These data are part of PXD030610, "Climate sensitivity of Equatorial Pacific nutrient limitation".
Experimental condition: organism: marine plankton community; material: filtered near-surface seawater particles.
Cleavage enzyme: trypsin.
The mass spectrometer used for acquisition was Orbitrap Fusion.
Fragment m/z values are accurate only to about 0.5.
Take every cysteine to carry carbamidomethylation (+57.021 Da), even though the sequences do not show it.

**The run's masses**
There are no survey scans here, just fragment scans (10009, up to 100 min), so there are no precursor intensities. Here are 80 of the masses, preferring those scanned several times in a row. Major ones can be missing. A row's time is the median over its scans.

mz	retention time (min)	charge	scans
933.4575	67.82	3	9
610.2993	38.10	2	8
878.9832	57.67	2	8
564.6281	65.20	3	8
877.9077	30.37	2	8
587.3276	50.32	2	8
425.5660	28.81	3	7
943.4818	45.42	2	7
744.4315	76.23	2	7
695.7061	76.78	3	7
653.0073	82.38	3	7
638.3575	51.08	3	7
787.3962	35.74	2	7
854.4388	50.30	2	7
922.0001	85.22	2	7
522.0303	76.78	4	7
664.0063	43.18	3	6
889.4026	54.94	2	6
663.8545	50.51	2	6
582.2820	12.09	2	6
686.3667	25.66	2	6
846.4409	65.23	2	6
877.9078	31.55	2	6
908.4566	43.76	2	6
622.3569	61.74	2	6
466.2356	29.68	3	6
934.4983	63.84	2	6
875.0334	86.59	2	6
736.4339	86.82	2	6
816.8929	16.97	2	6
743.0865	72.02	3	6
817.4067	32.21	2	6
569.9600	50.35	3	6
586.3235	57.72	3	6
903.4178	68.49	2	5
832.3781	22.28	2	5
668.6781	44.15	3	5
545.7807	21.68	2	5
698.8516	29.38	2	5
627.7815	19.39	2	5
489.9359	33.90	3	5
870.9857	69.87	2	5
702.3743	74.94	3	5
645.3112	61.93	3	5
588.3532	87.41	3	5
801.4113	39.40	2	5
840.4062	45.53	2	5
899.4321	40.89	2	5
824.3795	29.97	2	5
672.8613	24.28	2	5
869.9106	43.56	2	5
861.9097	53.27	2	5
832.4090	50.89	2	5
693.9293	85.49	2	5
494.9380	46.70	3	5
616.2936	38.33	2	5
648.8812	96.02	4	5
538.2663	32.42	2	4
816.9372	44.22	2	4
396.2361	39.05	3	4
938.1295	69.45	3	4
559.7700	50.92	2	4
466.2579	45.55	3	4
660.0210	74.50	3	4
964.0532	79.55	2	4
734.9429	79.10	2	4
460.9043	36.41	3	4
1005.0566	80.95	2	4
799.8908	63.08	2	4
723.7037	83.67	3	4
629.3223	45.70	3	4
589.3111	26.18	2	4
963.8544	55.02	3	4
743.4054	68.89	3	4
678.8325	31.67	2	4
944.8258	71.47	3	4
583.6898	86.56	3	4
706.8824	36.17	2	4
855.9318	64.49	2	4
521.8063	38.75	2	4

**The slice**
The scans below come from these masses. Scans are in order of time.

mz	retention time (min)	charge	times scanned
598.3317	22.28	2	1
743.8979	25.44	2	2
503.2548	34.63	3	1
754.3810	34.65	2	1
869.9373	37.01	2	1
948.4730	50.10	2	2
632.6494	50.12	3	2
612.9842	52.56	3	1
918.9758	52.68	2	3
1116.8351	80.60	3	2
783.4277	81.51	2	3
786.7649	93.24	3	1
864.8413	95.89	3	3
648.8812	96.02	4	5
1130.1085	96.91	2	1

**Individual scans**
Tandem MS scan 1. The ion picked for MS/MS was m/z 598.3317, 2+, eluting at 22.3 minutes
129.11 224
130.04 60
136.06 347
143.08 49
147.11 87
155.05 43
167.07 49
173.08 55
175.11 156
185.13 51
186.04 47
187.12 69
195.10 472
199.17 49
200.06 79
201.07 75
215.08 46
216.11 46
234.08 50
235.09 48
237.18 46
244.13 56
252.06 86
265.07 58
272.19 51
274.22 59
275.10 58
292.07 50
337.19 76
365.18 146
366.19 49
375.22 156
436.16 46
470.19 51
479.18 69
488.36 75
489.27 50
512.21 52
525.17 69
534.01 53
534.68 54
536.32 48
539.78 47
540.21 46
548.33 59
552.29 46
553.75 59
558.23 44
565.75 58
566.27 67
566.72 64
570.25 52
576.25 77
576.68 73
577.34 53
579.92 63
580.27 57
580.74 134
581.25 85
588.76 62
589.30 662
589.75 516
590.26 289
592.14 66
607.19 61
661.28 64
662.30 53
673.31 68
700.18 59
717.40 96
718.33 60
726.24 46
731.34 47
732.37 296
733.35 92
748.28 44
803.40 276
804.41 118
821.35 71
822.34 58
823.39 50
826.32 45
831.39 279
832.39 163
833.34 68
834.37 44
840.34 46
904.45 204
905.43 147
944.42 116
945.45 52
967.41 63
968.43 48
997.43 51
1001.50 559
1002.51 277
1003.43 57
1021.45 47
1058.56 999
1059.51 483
Assignment: HGGINQTITVR [99%]
Interpreted peaks:
  1058.56 y10
  1001.50 y9
  1059.51 y10 isotope
  195.10 b2
  831.39 y7
  1002.51 y9 isotope
  803.40 b8-H2O
  904.45 b9-H2O
  832.39 y7 isotope
  375.22 y3
  175.11 y1
  365.18 b4
  944.42 y8
  717.40 y6
  252.06 b3
  337.19 a4
  488.36 y4
  821.35 b8
  479.18 b5
  607.19 b6
  274.22 y2
  945.45 y8 isotope
  234.08 b3-H2O
  167.07 a2
  366.19 b4 isotope
  1021.45 b10

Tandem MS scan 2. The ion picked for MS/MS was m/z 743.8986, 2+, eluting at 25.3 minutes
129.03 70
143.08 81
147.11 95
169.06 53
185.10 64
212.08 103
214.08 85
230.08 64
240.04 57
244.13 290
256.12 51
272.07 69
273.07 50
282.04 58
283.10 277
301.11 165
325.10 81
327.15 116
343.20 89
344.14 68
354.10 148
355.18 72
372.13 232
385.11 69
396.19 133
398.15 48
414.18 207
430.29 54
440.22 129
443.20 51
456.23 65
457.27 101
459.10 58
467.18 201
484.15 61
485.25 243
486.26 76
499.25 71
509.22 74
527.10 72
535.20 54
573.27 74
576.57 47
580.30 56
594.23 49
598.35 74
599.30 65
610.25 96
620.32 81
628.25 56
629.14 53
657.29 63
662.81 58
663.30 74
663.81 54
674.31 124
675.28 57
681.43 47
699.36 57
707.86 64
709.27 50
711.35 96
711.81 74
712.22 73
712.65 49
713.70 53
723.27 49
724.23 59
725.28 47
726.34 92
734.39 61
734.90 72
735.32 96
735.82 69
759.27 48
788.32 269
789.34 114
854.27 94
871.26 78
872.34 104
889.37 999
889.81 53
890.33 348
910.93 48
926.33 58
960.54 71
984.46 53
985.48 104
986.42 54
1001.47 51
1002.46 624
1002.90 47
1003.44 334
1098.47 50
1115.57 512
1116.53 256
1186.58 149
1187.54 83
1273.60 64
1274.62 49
Assignment: AASAALITNTNSQPK [99%]
Interpreted peaks:
  889.37 y8
  1002.46 y9
  1115.57 y10
  244.13 y2
  283.10 b4-H2O
  788.32 y7
  1116.53 y10 isotope
  485.25 b6
  372.13 b5 or y3
  467.18 b6-H2O
  301.11 b4
  1186.58 y11
  354.10 b5-H2O
  674.31 y6
  789.34 y7 isotope
  872.34 y8-NH3
  985.48 y9-NH3
  212.08 b3-H2O
  457.27 a6
  147.11 y1
  1187.54 y11 isotope
  143.08 b2
  620.32 y12-H2O^2+
  486.26 b6 isotope
  573.27 y5
  598.35 b7
  129.03 y1-H2O
  230.08 b3
  657.29 y6-NH3
  699.36 b8
  675.28 y6 isotope
  580.30 b7-H2O
  986.42 y9-NH3 isotope
  984.46 y9-H2O
  681.43 b8-H2O

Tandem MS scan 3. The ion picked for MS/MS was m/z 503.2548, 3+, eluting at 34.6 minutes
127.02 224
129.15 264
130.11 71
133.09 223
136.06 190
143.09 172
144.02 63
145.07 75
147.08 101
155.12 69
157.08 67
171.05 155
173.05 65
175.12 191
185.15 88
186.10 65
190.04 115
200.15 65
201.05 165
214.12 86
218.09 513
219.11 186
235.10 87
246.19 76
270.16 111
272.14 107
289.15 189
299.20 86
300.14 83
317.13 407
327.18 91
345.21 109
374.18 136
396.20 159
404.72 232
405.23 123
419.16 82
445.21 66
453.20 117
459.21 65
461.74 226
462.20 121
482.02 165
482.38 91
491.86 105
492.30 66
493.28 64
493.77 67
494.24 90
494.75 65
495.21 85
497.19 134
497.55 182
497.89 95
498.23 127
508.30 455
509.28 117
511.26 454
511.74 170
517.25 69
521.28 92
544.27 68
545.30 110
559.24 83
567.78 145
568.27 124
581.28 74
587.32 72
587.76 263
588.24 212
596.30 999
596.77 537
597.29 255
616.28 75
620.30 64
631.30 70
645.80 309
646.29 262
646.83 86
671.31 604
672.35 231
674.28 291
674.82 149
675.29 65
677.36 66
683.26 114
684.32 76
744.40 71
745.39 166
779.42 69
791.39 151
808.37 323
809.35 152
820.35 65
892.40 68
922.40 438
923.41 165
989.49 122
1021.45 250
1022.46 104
Assignment: CGVGIVNHYYVAR [99%]
Interpreted peaks:
  596.30 y10^2+
  671.31 y5
  218.09 b2
  508.30 y4
  511.26 y8^2+
  922.40 y7
  317.13 b3
  808.37 y6
  645.80 y11^2+
  674.28 y12^2+
  1021.45 y8
  404.72 y6^2+
  672.35 y5 isotope
  461.74 y7^2+
  133.09 a1
  175.12 y1
  136.06 Y immonium
  289.15 a3
  497.55 precursor-H2O^3+
  923.41 y7 isotope
  809.35 y6 isotope
  791.39 y6-NH3
  567.78 y9^2+
  374.18 b4
  509.28 y4 isotope
  190.04 a2
  345.21 y3
  491.86 b9-H2O^2+
  1022.46 y8 isotope
  327.18 y3-H2O
  419.16 b8^2+
  246.19 y2
  157.08 y1-H2O
  820.35 b8-NH3
  173.05 y3^2+
  459.21 a5

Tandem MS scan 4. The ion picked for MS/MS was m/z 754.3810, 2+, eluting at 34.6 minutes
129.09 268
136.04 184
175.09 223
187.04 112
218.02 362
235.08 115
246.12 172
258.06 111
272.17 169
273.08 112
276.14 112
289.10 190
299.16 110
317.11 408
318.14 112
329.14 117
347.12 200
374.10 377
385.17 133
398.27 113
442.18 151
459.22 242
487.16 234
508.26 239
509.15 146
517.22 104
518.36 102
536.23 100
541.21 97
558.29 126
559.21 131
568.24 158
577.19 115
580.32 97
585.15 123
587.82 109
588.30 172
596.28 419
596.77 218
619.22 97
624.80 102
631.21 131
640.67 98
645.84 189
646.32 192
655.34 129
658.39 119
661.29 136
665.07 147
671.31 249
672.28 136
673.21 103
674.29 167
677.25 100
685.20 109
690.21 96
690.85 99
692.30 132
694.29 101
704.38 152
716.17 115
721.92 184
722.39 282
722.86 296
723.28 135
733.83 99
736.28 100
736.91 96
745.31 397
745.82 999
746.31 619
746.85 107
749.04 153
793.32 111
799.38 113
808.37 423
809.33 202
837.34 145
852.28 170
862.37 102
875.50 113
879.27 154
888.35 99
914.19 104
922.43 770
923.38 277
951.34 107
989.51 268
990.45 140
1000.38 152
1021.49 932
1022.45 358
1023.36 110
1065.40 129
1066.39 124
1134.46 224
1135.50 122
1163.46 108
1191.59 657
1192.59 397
The same neutral mass as scan 3, in a different charge state and at about the same time. The peaks in common include that scan's y4, y5, y6, y7, y8, y10^2+, y11^2+ and y12^2+.
Assignment: CGVGIVNHYYVAR [99%]
Interpreted peaks:
  745.82 precursor-H2O^2+
  1021.49 y8
  922.43 y7
  1191.59 y10
  746.31 precursor-NH3^2+
  808.37 y6
  596.28 y10^2+
  317.11 b3
  1192.59 y10 isotope
  374.10 b4
  218.02 b2
  1022.45 y8 isotope
  923.38 y7 isotope
  671.31 y5
  459.22 a5
  508.26 y4
  487.16 b5
  1134.46 y9
  175.09 y1
  809.33 y6 isotope
  289.10 a3
  645.84 y11^2+
  136.04 Y immonium
  246.12 y2
  674.29 y12^2+
  568.24 b6-H2O
  1000.38 b9
  837.34 b8
  672.28 y5 isotope
  1135.50 y9 isotope
  299.16 b3-H2O
  1163.46 b10

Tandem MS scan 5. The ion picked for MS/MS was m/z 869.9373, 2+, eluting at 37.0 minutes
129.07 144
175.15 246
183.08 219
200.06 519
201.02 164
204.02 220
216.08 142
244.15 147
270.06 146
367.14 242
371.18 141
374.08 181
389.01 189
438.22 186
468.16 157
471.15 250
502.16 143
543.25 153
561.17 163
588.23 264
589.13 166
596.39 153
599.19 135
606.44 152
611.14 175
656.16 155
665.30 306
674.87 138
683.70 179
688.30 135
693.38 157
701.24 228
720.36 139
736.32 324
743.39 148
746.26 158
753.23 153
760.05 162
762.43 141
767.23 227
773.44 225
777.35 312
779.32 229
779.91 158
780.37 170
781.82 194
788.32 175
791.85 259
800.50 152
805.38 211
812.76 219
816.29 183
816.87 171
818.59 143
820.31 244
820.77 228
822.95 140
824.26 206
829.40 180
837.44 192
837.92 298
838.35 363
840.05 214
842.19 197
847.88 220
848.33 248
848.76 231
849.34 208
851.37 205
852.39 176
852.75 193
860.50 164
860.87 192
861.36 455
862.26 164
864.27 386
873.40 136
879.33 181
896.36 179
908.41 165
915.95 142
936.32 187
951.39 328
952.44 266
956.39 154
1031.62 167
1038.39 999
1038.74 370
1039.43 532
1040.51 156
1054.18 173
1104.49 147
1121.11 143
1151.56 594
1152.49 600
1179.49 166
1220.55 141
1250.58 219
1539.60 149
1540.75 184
Assignment: AQSSDVLSSQANIAGYK [99%]
Interpreted peaks:
  1038.39 y10
  1151.56 y11
  200.06 b2
  861.36 precursor-H2O^2+
  864.27 y8
  951.39 y9
  736.32 y7
  665.30 y6
  588.23 b6
  471.15 b5-H2O
  367.14 y3
  701.24 b7
  1250.58 y12
  183.08 b2-NH3
  438.22 y4
  374.08 b4
  788.32 b8
  1539.60 y15
  270.06 b3-NH3
  129.07 y1-H2O

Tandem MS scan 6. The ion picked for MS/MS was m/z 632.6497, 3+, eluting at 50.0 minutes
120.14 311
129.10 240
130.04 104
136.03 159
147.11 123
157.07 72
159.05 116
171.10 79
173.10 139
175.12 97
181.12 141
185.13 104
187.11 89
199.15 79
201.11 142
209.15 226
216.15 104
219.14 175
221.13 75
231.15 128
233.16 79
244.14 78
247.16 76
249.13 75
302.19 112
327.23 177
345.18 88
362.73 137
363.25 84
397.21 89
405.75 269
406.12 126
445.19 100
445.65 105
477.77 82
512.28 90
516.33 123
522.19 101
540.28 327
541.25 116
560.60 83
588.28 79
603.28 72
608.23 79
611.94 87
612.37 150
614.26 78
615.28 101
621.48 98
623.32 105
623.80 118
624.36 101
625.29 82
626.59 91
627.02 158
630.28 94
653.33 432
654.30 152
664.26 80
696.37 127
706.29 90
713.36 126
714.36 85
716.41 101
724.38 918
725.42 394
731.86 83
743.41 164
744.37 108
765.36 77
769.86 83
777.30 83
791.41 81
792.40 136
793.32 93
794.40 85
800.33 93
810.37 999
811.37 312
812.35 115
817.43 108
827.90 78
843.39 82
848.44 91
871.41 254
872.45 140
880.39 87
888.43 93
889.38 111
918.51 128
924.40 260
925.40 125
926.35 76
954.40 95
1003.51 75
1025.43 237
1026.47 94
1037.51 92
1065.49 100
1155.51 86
Assignment: HAPSFLAFTNPTTNSYK [99%]
Interpreted peaks:
  810.37 y7
  724.38 b7
  653.33 b6
  725.42 b7 isotope
  540.28 b5
  811.37 y7 isotope
  120.14 F immonium
  405.75 y7^2+
  924.40 y8
  871.41 b8
  129.10 y1-H2O
  1025.43 y9
  209.15 b2
  327.23 b6^2+
  136.03 Y immonium
  654.30 b6 isotope
  612.37 y5
  181.12 a2
  872.45 b8 isotope
  362.73 b7^2+
  792.40 y7-H2O
  696.37 a7 or y6-NH3
  713.36 y6
  925.40 y8 isotope
  147.11 y1
  541.25 b5 isotope
  1026.47 y9 isotope
  512.28 a5
  397.21 y3
  880.39 y16^2+
  199.15 y3^2+

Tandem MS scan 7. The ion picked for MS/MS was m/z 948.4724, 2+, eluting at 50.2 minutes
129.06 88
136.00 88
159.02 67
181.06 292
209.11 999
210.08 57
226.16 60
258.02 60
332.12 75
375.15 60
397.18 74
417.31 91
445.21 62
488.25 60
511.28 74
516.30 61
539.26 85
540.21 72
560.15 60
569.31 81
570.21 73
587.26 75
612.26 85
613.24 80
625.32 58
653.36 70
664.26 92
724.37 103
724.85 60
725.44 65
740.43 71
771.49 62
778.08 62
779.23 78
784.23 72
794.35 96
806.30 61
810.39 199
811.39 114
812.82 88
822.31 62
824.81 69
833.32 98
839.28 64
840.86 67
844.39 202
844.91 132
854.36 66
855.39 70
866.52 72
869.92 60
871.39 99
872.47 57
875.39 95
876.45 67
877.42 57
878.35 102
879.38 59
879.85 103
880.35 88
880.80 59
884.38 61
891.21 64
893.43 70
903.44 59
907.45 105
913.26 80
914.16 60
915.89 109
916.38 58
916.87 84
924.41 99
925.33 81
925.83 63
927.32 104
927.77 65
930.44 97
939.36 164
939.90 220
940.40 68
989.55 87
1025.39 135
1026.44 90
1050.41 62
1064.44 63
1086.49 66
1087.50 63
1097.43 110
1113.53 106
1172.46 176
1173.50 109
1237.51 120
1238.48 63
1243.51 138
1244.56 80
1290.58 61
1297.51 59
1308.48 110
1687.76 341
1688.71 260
The same neutral mass as scan 6, at another charge and at about the same time. Shared peaks include that scan's b6, b7, b8, y3, y5, y7, y8 and y9.
Assignment: HAPSFLAFTNPTTNSYK [99%]
Interpreted peaks:
  209.11 b2
  1687.76 y15
  181.06 a2
  1688.71 y15 isotope
  844.39 y15^2+
  810.39 y7
  1172.46 y10
  939.36 precursor-H2O^2+
  1243.51 y11
  1025.39 y9
  811.39 y7 isotope
  1173.50 y10 isotope
  907.45 y8-NH3
  724.37 b7
  879.85 y16^2+
  924.41 y8
  871.39 b8
  875.39 b16^2+
  1026.44 y9 isotope
  129.06 y1-H2O
  136.00 Y immonium
  612.26 y5
  1244.56 y11 isotope
  511.28 y4
  397.18 y3
  540.21 b5
  653.36 b6
  1086.49 b10
  375.15 b4-H2O
  625.32 a6
  872.47 b8 isotope

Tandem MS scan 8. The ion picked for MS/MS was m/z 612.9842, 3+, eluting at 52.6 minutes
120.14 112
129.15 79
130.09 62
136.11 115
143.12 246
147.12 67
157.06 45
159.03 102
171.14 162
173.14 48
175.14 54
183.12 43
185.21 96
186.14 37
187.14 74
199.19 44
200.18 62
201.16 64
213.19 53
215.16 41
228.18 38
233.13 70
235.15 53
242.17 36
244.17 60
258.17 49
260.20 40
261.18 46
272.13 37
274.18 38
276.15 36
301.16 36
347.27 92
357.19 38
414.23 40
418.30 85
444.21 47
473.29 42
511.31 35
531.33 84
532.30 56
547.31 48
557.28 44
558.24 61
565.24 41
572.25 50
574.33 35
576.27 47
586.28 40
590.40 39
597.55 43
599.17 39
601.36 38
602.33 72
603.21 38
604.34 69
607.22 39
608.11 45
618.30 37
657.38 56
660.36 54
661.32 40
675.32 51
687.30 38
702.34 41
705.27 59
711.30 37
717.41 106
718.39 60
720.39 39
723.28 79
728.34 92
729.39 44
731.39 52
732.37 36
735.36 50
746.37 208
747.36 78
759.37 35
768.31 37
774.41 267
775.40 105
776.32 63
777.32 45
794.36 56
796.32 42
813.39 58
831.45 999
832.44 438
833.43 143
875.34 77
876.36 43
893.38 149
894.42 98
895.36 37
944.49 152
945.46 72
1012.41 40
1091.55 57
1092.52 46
Assignment: AVSADSSGAFIGGGELASLK [99%]
Interpreted peaks:
  831.45 y9
  832.44 y9 isotope
  774.41 y8
  143.12 a2
  746.37 b9
  171.14 b2
  944.49 y10
  893.38 b10
  120.14 F immonium
  717.41 y7
  775.40 y8 isotope
  894.42 b10 isotope
  728.34 b9-H2O
  347.27 y3
  418.30 y4
  531.33 y5
  747.36 b9 isotope
  945.46 y10 isotope
  147.12 y1
  718.39 y7 isotope
  1091.55 y11
  660.36 y6
  675.32 b8
  258.17 b3
  444.21 b5
  1092.52 y11 isotope
  729.39 b9-H2O isotope
  260.20 y2
  618.30 b7
  242.17 y2-H2O

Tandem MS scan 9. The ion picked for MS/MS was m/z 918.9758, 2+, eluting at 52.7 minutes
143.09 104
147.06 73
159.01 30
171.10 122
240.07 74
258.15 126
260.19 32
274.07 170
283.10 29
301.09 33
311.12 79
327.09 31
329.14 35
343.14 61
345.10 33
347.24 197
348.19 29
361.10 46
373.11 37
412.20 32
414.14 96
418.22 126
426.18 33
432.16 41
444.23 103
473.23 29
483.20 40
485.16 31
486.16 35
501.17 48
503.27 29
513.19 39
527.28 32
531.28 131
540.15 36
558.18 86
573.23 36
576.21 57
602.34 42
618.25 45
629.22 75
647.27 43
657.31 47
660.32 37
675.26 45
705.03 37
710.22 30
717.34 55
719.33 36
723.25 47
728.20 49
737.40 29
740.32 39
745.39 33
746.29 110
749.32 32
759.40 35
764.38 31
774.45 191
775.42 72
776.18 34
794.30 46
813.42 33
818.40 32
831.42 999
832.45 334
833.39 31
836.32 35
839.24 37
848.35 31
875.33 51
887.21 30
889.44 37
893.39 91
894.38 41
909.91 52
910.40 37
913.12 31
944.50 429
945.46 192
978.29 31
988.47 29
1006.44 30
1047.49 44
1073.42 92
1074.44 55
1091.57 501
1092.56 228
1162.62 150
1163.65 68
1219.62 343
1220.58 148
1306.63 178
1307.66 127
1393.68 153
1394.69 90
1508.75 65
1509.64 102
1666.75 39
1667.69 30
The same neutral mass as scan 8, in a different charge state and at about the same time. Recurring here: scan 8's y3, y4, y6, y7, y8, y9, y10 and y11.
Assignment: AVSADSSGAFIGGGELASLK [99%]
Interpreted peaks:
  831.42 y9
  1091.57 y11
  944.50 y10
  1219.62 y13
  832.45 y9 isotope
  1092.56 y11 isotope
  347.24 y3
  945.46 y10 isotope
  774.45 y8
  1306.63 y14
  1393.68 y15
  1162.62 y12
  1220.58 y13 isotope
  531.28 y5 or b6
  1307.66 y14 isotope
  258.15 b3
  418.22 y4
  171.10 b2
  746.29 b9
  143.09 a2
  444.23 b5
  893.39 b10
  1394.69 y15 isotope
  311.12 b4-H2O
  240.07 b3-H2O
  147.06 y1
  775.42 y8 isotope
  1163.65 y12 isotope
  1508.75 y16
  717.34 y7
  909.91 precursor-H2O^2+
  875.33 b10-H2O
  728.20 b9-H2O
  657.31 b8-H2O
  618.25 b7
  675.26 b8
  647.27 a8
  894.38 b10 isotope
  513.19 b6-H2O
  1666.75 y18
  660.32 y6
  301.09 a4
  813.42 y9-H2O
  426.18 b5-H2O
  260.19 y2
  1667.69 y18 isotope
  1006.44 b11
  503.27 a6
  988.47 b11-H2O

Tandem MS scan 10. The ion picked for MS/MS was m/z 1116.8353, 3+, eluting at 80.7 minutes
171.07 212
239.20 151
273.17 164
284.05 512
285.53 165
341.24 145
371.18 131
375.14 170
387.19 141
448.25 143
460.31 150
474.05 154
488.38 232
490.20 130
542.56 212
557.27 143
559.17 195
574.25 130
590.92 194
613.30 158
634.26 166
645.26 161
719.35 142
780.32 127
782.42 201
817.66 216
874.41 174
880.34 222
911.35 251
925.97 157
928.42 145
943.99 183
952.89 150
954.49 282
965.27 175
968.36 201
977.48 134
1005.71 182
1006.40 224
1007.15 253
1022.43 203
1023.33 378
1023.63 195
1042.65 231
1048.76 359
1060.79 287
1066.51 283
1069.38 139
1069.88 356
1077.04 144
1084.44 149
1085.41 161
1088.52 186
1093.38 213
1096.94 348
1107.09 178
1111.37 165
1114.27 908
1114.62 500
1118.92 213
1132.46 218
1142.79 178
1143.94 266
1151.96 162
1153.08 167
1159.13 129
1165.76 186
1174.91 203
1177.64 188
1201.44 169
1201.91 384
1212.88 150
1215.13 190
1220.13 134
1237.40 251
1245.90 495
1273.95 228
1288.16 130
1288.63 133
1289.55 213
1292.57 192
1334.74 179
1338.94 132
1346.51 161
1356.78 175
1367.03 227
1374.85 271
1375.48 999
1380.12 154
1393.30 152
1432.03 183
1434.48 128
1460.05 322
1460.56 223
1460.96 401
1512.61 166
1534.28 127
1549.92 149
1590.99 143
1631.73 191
Assignment: VAIFGLGDSSTYTENYCDAMEELHSYFTK [99%]
Interpreted peaks:
  284.05 b3
  1201.91 y19^2+
  1048.76 b11
  1069.88 y17^2+
  1460.05 y25^2+
  954.49 y15^2+ or y24^3+
  1374.85 y23^2+
  488.38 b5
  171.07 b2
  782.42 y6
  645.26 y5
  1346.51 y22^2+
  1288.63 y21^2+

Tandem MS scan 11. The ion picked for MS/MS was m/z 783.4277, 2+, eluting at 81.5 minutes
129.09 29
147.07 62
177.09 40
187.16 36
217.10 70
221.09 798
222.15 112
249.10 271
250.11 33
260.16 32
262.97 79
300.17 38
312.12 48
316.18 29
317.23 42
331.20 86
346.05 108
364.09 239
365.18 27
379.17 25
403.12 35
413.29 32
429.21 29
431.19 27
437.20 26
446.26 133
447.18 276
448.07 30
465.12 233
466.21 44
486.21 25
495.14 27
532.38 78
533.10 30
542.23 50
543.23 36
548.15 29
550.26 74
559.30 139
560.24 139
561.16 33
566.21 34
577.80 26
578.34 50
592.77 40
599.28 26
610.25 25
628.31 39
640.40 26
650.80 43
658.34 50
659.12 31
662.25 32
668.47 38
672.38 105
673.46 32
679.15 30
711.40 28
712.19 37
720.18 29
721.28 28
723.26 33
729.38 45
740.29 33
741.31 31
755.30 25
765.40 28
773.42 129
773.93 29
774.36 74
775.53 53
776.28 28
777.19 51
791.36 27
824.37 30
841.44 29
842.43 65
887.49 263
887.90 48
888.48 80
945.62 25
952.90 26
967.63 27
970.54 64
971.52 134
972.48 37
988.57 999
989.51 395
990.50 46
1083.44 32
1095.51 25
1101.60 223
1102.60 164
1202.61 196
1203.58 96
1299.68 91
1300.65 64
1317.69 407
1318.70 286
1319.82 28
Assignment: TFDTITNTILDALK [99%]
Interpreted peaks:
  988.57 y9
  221.09 a2
  1317.69 y12
  989.51 y9 isotope
  1318.70 y12 isotope
  447.18 b4-H2O
  249.10 b2
  887.49 y8
  364.09 b3
  465.12 b4
  1101.60 y10
  1202.61 y11
  1102.60 y10 isotope
  560.24 b5-H2O
  559.30 y5
  971.52 y9-NH3
  446.26 y4
  773.42 y7
  346.05 b3-H2O
  672.38 y6
  1203.58 y11 isotope
  1299.68 y12-H2O
  331.20 y3
  550.26 a5
  970.54 y9-H2O
  147.07 y1
  578.34 b5
  466.21 b4 isotope
  972.48 y9-NH3 isotope
  561.16 b5-H2O isotope
  673.46 y6 isotope
  260.16 y2
  448.07 b4-H2O isotope
  129.09 y1-H2O
  429.21 y4-NH3
  776.28 b7-NH3
  365.18 b3 isotope
  437.20 a4

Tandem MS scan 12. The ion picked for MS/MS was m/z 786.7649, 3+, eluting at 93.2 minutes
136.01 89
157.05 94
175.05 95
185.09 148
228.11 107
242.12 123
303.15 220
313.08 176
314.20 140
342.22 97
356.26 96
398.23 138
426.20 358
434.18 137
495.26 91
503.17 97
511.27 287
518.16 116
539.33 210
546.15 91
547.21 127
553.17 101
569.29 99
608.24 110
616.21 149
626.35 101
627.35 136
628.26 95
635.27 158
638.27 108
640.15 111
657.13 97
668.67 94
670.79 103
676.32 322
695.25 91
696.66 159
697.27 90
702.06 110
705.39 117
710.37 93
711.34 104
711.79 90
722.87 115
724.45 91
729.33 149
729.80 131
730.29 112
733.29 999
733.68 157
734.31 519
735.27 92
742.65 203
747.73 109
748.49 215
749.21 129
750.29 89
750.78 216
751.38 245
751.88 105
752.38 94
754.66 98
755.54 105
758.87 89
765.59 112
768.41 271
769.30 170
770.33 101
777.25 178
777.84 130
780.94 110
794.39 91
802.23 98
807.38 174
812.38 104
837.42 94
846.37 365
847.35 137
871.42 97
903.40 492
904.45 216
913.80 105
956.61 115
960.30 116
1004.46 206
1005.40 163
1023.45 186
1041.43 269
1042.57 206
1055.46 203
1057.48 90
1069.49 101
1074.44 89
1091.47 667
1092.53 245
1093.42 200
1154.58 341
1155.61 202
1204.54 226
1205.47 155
Assignment: ALAGLLSGETQIISTGLGELMGAR [99%]
Interpreted peaks:
  733.29 y7
  1091.47 y11
  903.40 y9
  846.37 y8
  426.20 b5
  1154.58 b12
  676.32 y6
  1041.43 b11
  1204.54 y12
  303.15 y3
  904.45 y9 isotope
  539.33 b6
  1004.46 y10
  1042.57 b11 isotope
  1155.61 b12 isotope
  1023.45 y20^2+ or b11-H2O
  313.08 b4
  1005.40 y10 isotope
  1205.47 y12 isotope
  185.09 b2
  434.18 y4
  847.35 y8 isotope
  547.21 y5
  228.11 a3 or y2-H2O
  812.38 b9
  626.35 b7
  175.05 y1
  157.05 a2 or y1-H2O
  794.39 b9-H2O
  1074.44 y11-NH3

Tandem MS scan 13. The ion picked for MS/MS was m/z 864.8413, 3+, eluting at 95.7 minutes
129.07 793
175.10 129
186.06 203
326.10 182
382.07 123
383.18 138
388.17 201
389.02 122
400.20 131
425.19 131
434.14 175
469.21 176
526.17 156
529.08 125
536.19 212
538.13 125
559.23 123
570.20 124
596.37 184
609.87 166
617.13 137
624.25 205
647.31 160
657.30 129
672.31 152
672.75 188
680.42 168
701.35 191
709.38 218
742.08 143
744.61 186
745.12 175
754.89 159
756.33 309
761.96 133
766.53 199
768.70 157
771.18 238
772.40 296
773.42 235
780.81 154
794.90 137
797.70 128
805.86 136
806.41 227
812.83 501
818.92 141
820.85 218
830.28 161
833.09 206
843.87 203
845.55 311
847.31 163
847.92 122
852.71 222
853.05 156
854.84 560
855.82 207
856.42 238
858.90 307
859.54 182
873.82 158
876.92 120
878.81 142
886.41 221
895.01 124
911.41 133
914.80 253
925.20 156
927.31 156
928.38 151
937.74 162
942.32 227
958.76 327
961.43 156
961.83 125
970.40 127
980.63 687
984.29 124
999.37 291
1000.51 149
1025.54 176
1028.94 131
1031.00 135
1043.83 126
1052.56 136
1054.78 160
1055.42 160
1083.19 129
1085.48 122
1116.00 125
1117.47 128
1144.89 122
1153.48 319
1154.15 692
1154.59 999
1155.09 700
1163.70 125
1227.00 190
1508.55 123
Assignment: TGKPLVIIAEDIEKEALATLVVNR [85%]
Interpreted peaks:
  1154.15 y21^2+
  854.84 b16^2+
  845.55 b16-H2O^2+
  858.90 precursor-H2O^3+
  772.40 y7
  999.37 y18^2+
  709.38 b7
  388.17 y3
  701.35 y6
  596.37 b6
  818.92 b15^2+
  911.41 b17^2+
  175.10 y1
  1085.48 y10

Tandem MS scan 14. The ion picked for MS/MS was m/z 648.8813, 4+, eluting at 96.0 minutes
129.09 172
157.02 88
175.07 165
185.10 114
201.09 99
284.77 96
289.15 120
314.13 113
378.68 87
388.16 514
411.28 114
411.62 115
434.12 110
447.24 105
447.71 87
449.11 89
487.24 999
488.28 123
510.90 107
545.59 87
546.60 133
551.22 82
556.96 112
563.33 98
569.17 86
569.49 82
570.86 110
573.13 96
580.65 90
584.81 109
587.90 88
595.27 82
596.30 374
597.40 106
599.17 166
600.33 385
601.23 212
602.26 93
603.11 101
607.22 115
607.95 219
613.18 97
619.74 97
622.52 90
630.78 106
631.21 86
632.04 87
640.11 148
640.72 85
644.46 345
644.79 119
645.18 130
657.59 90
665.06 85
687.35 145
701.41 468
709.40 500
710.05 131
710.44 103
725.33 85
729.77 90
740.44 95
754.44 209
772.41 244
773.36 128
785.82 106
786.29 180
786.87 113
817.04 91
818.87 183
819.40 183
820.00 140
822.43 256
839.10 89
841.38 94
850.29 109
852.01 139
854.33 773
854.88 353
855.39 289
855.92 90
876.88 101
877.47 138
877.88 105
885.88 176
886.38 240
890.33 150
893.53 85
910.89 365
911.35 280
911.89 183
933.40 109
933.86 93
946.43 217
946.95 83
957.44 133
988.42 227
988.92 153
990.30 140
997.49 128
The same neutral mass as scan 13, in a different charge state and at about the same time. Shared peaks include that scan's b6, b7, b15^2+, y1, y3, y6 and y7.
Assignment: TGKPLVIIAEDIEKEALATLVVNR [99%]
Interpreted peaks:
  487.24 y4
  854.33 b16^2+
  388.16 y3
  709.40 b7
  701.41 y6
  600.33 y5
  596.30 b6
  910.89 b17^2+
  644.46 precursor-H2O^4+
  822.43 b8
  772.41 y7
  754.44 b14^2+ or y7-H2O
  818.87 b15^2+
  175.07 y1
  773.36 y7 isotope
  488.28 y4 isotope
  289.15 y2
  597.40 b6 isotope
  447.24 b9^2+
  157.02 y1-H2O
  893.53 b9

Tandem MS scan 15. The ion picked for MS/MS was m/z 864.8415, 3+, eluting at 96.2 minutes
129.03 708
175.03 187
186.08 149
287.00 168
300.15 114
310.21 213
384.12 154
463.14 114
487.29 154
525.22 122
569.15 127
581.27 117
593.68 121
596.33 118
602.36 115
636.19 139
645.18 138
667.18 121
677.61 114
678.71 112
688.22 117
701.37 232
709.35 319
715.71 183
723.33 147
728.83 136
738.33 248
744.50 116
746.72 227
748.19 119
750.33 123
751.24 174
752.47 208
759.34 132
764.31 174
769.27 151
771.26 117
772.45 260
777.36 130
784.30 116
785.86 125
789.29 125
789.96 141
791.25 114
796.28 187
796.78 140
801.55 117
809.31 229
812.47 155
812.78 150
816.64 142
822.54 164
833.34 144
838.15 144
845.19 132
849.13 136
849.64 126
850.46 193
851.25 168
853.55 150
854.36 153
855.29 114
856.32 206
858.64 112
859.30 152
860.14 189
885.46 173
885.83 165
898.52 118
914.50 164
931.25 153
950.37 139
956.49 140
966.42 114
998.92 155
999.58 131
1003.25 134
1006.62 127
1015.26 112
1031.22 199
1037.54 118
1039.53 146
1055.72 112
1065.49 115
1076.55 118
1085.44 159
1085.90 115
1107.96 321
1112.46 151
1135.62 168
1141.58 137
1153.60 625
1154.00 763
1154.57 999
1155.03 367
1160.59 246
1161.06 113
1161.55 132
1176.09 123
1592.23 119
Same precursor as scan 13. Recurring here: scan 13's b7, b16^2+, y1, y6, y7, y10, y18^2+ and y21^2+.
Assignment: TGKPLVIIAEDIEKEALATLVVNR [99%]
Interpreted peaks:
  1154.00 y21^2+
  709.35 b7
  772.45 y7
  701.37 y6
  850.46 y15^2+
  175.03 y1
  885.46 y8
  287.00 b3
  885.83 y16^2+
  822.54 b8
  1085.44 y10
  998.92 y18^2+
  384.12 b4
  487.29 y4
  854.36 b16^2+
  956.49 y9
  728.83 y13^2+
  785.86 y14^2+
  596.33 b6

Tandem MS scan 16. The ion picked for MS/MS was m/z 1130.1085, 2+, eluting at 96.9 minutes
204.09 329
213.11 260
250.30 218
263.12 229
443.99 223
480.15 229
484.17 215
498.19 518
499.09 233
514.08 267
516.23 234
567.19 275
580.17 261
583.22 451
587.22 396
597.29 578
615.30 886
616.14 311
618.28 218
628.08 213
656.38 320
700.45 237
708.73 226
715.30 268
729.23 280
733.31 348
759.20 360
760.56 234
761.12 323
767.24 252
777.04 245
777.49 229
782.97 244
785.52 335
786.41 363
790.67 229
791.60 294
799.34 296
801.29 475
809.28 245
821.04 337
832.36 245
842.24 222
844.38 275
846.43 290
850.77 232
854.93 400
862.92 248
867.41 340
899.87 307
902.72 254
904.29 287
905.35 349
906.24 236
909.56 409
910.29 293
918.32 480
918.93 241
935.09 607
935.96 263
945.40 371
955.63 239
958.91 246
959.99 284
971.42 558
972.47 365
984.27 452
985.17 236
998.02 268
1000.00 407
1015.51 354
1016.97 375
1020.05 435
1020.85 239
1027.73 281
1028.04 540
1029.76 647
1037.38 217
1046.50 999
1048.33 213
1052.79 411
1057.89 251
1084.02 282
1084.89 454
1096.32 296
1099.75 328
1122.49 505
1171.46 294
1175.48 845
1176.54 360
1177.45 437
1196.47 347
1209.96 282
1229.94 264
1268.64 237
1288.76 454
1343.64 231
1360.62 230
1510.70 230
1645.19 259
Assignment: TDVSLVVDAAIETIVDSVVEGK [99%]
Interpreted peaks:
  1046.50 y10
  615.30 b6
  1175.48 y11
  597.29 b6-H2O
  971.42 b10
  498.19 b5-H2O
  1288.76 y12
  945.40 y9
  972.47 b10 isotope
  1176.54 y11 isotope
  733.31 y7
  204.09 y2
  616.14 b6 isotope
  715.30 y7-H2O
  832.36 y8
  516.23 b5
  499.09 b5-H2O isotope
  618.28 y6

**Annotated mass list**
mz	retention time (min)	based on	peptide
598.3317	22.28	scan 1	HGGINQTITVR
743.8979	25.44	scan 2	AASAALITNTNSQPK
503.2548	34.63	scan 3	CGVGIVNHYYVAR
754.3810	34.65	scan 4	CGVGIVNHYYVAR
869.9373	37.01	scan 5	AQSSDVLSSQANIAGYK
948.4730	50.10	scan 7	HAPSFLAFTNPTTNSYK
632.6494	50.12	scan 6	HAPSFLAFTNPTTNSYK
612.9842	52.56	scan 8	AVSADSSGAFIGGGELASLK
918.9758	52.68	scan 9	AVSADSSGAFIGGGELASLK
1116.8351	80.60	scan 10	VAIFGLGDSSTYTENYCDAMEELHSYFTK
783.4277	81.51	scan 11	TFDTITNTILDALK
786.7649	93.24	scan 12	ALAGLLSGETQIISTGLGELMGAR
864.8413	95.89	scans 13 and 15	TGKPLVIIAEDIEKEALATLVVNR
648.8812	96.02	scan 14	TGKPLVIIAEDIEKEALATLVVNR
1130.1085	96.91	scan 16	TDVSLVVDAAIETIVDSVVEGK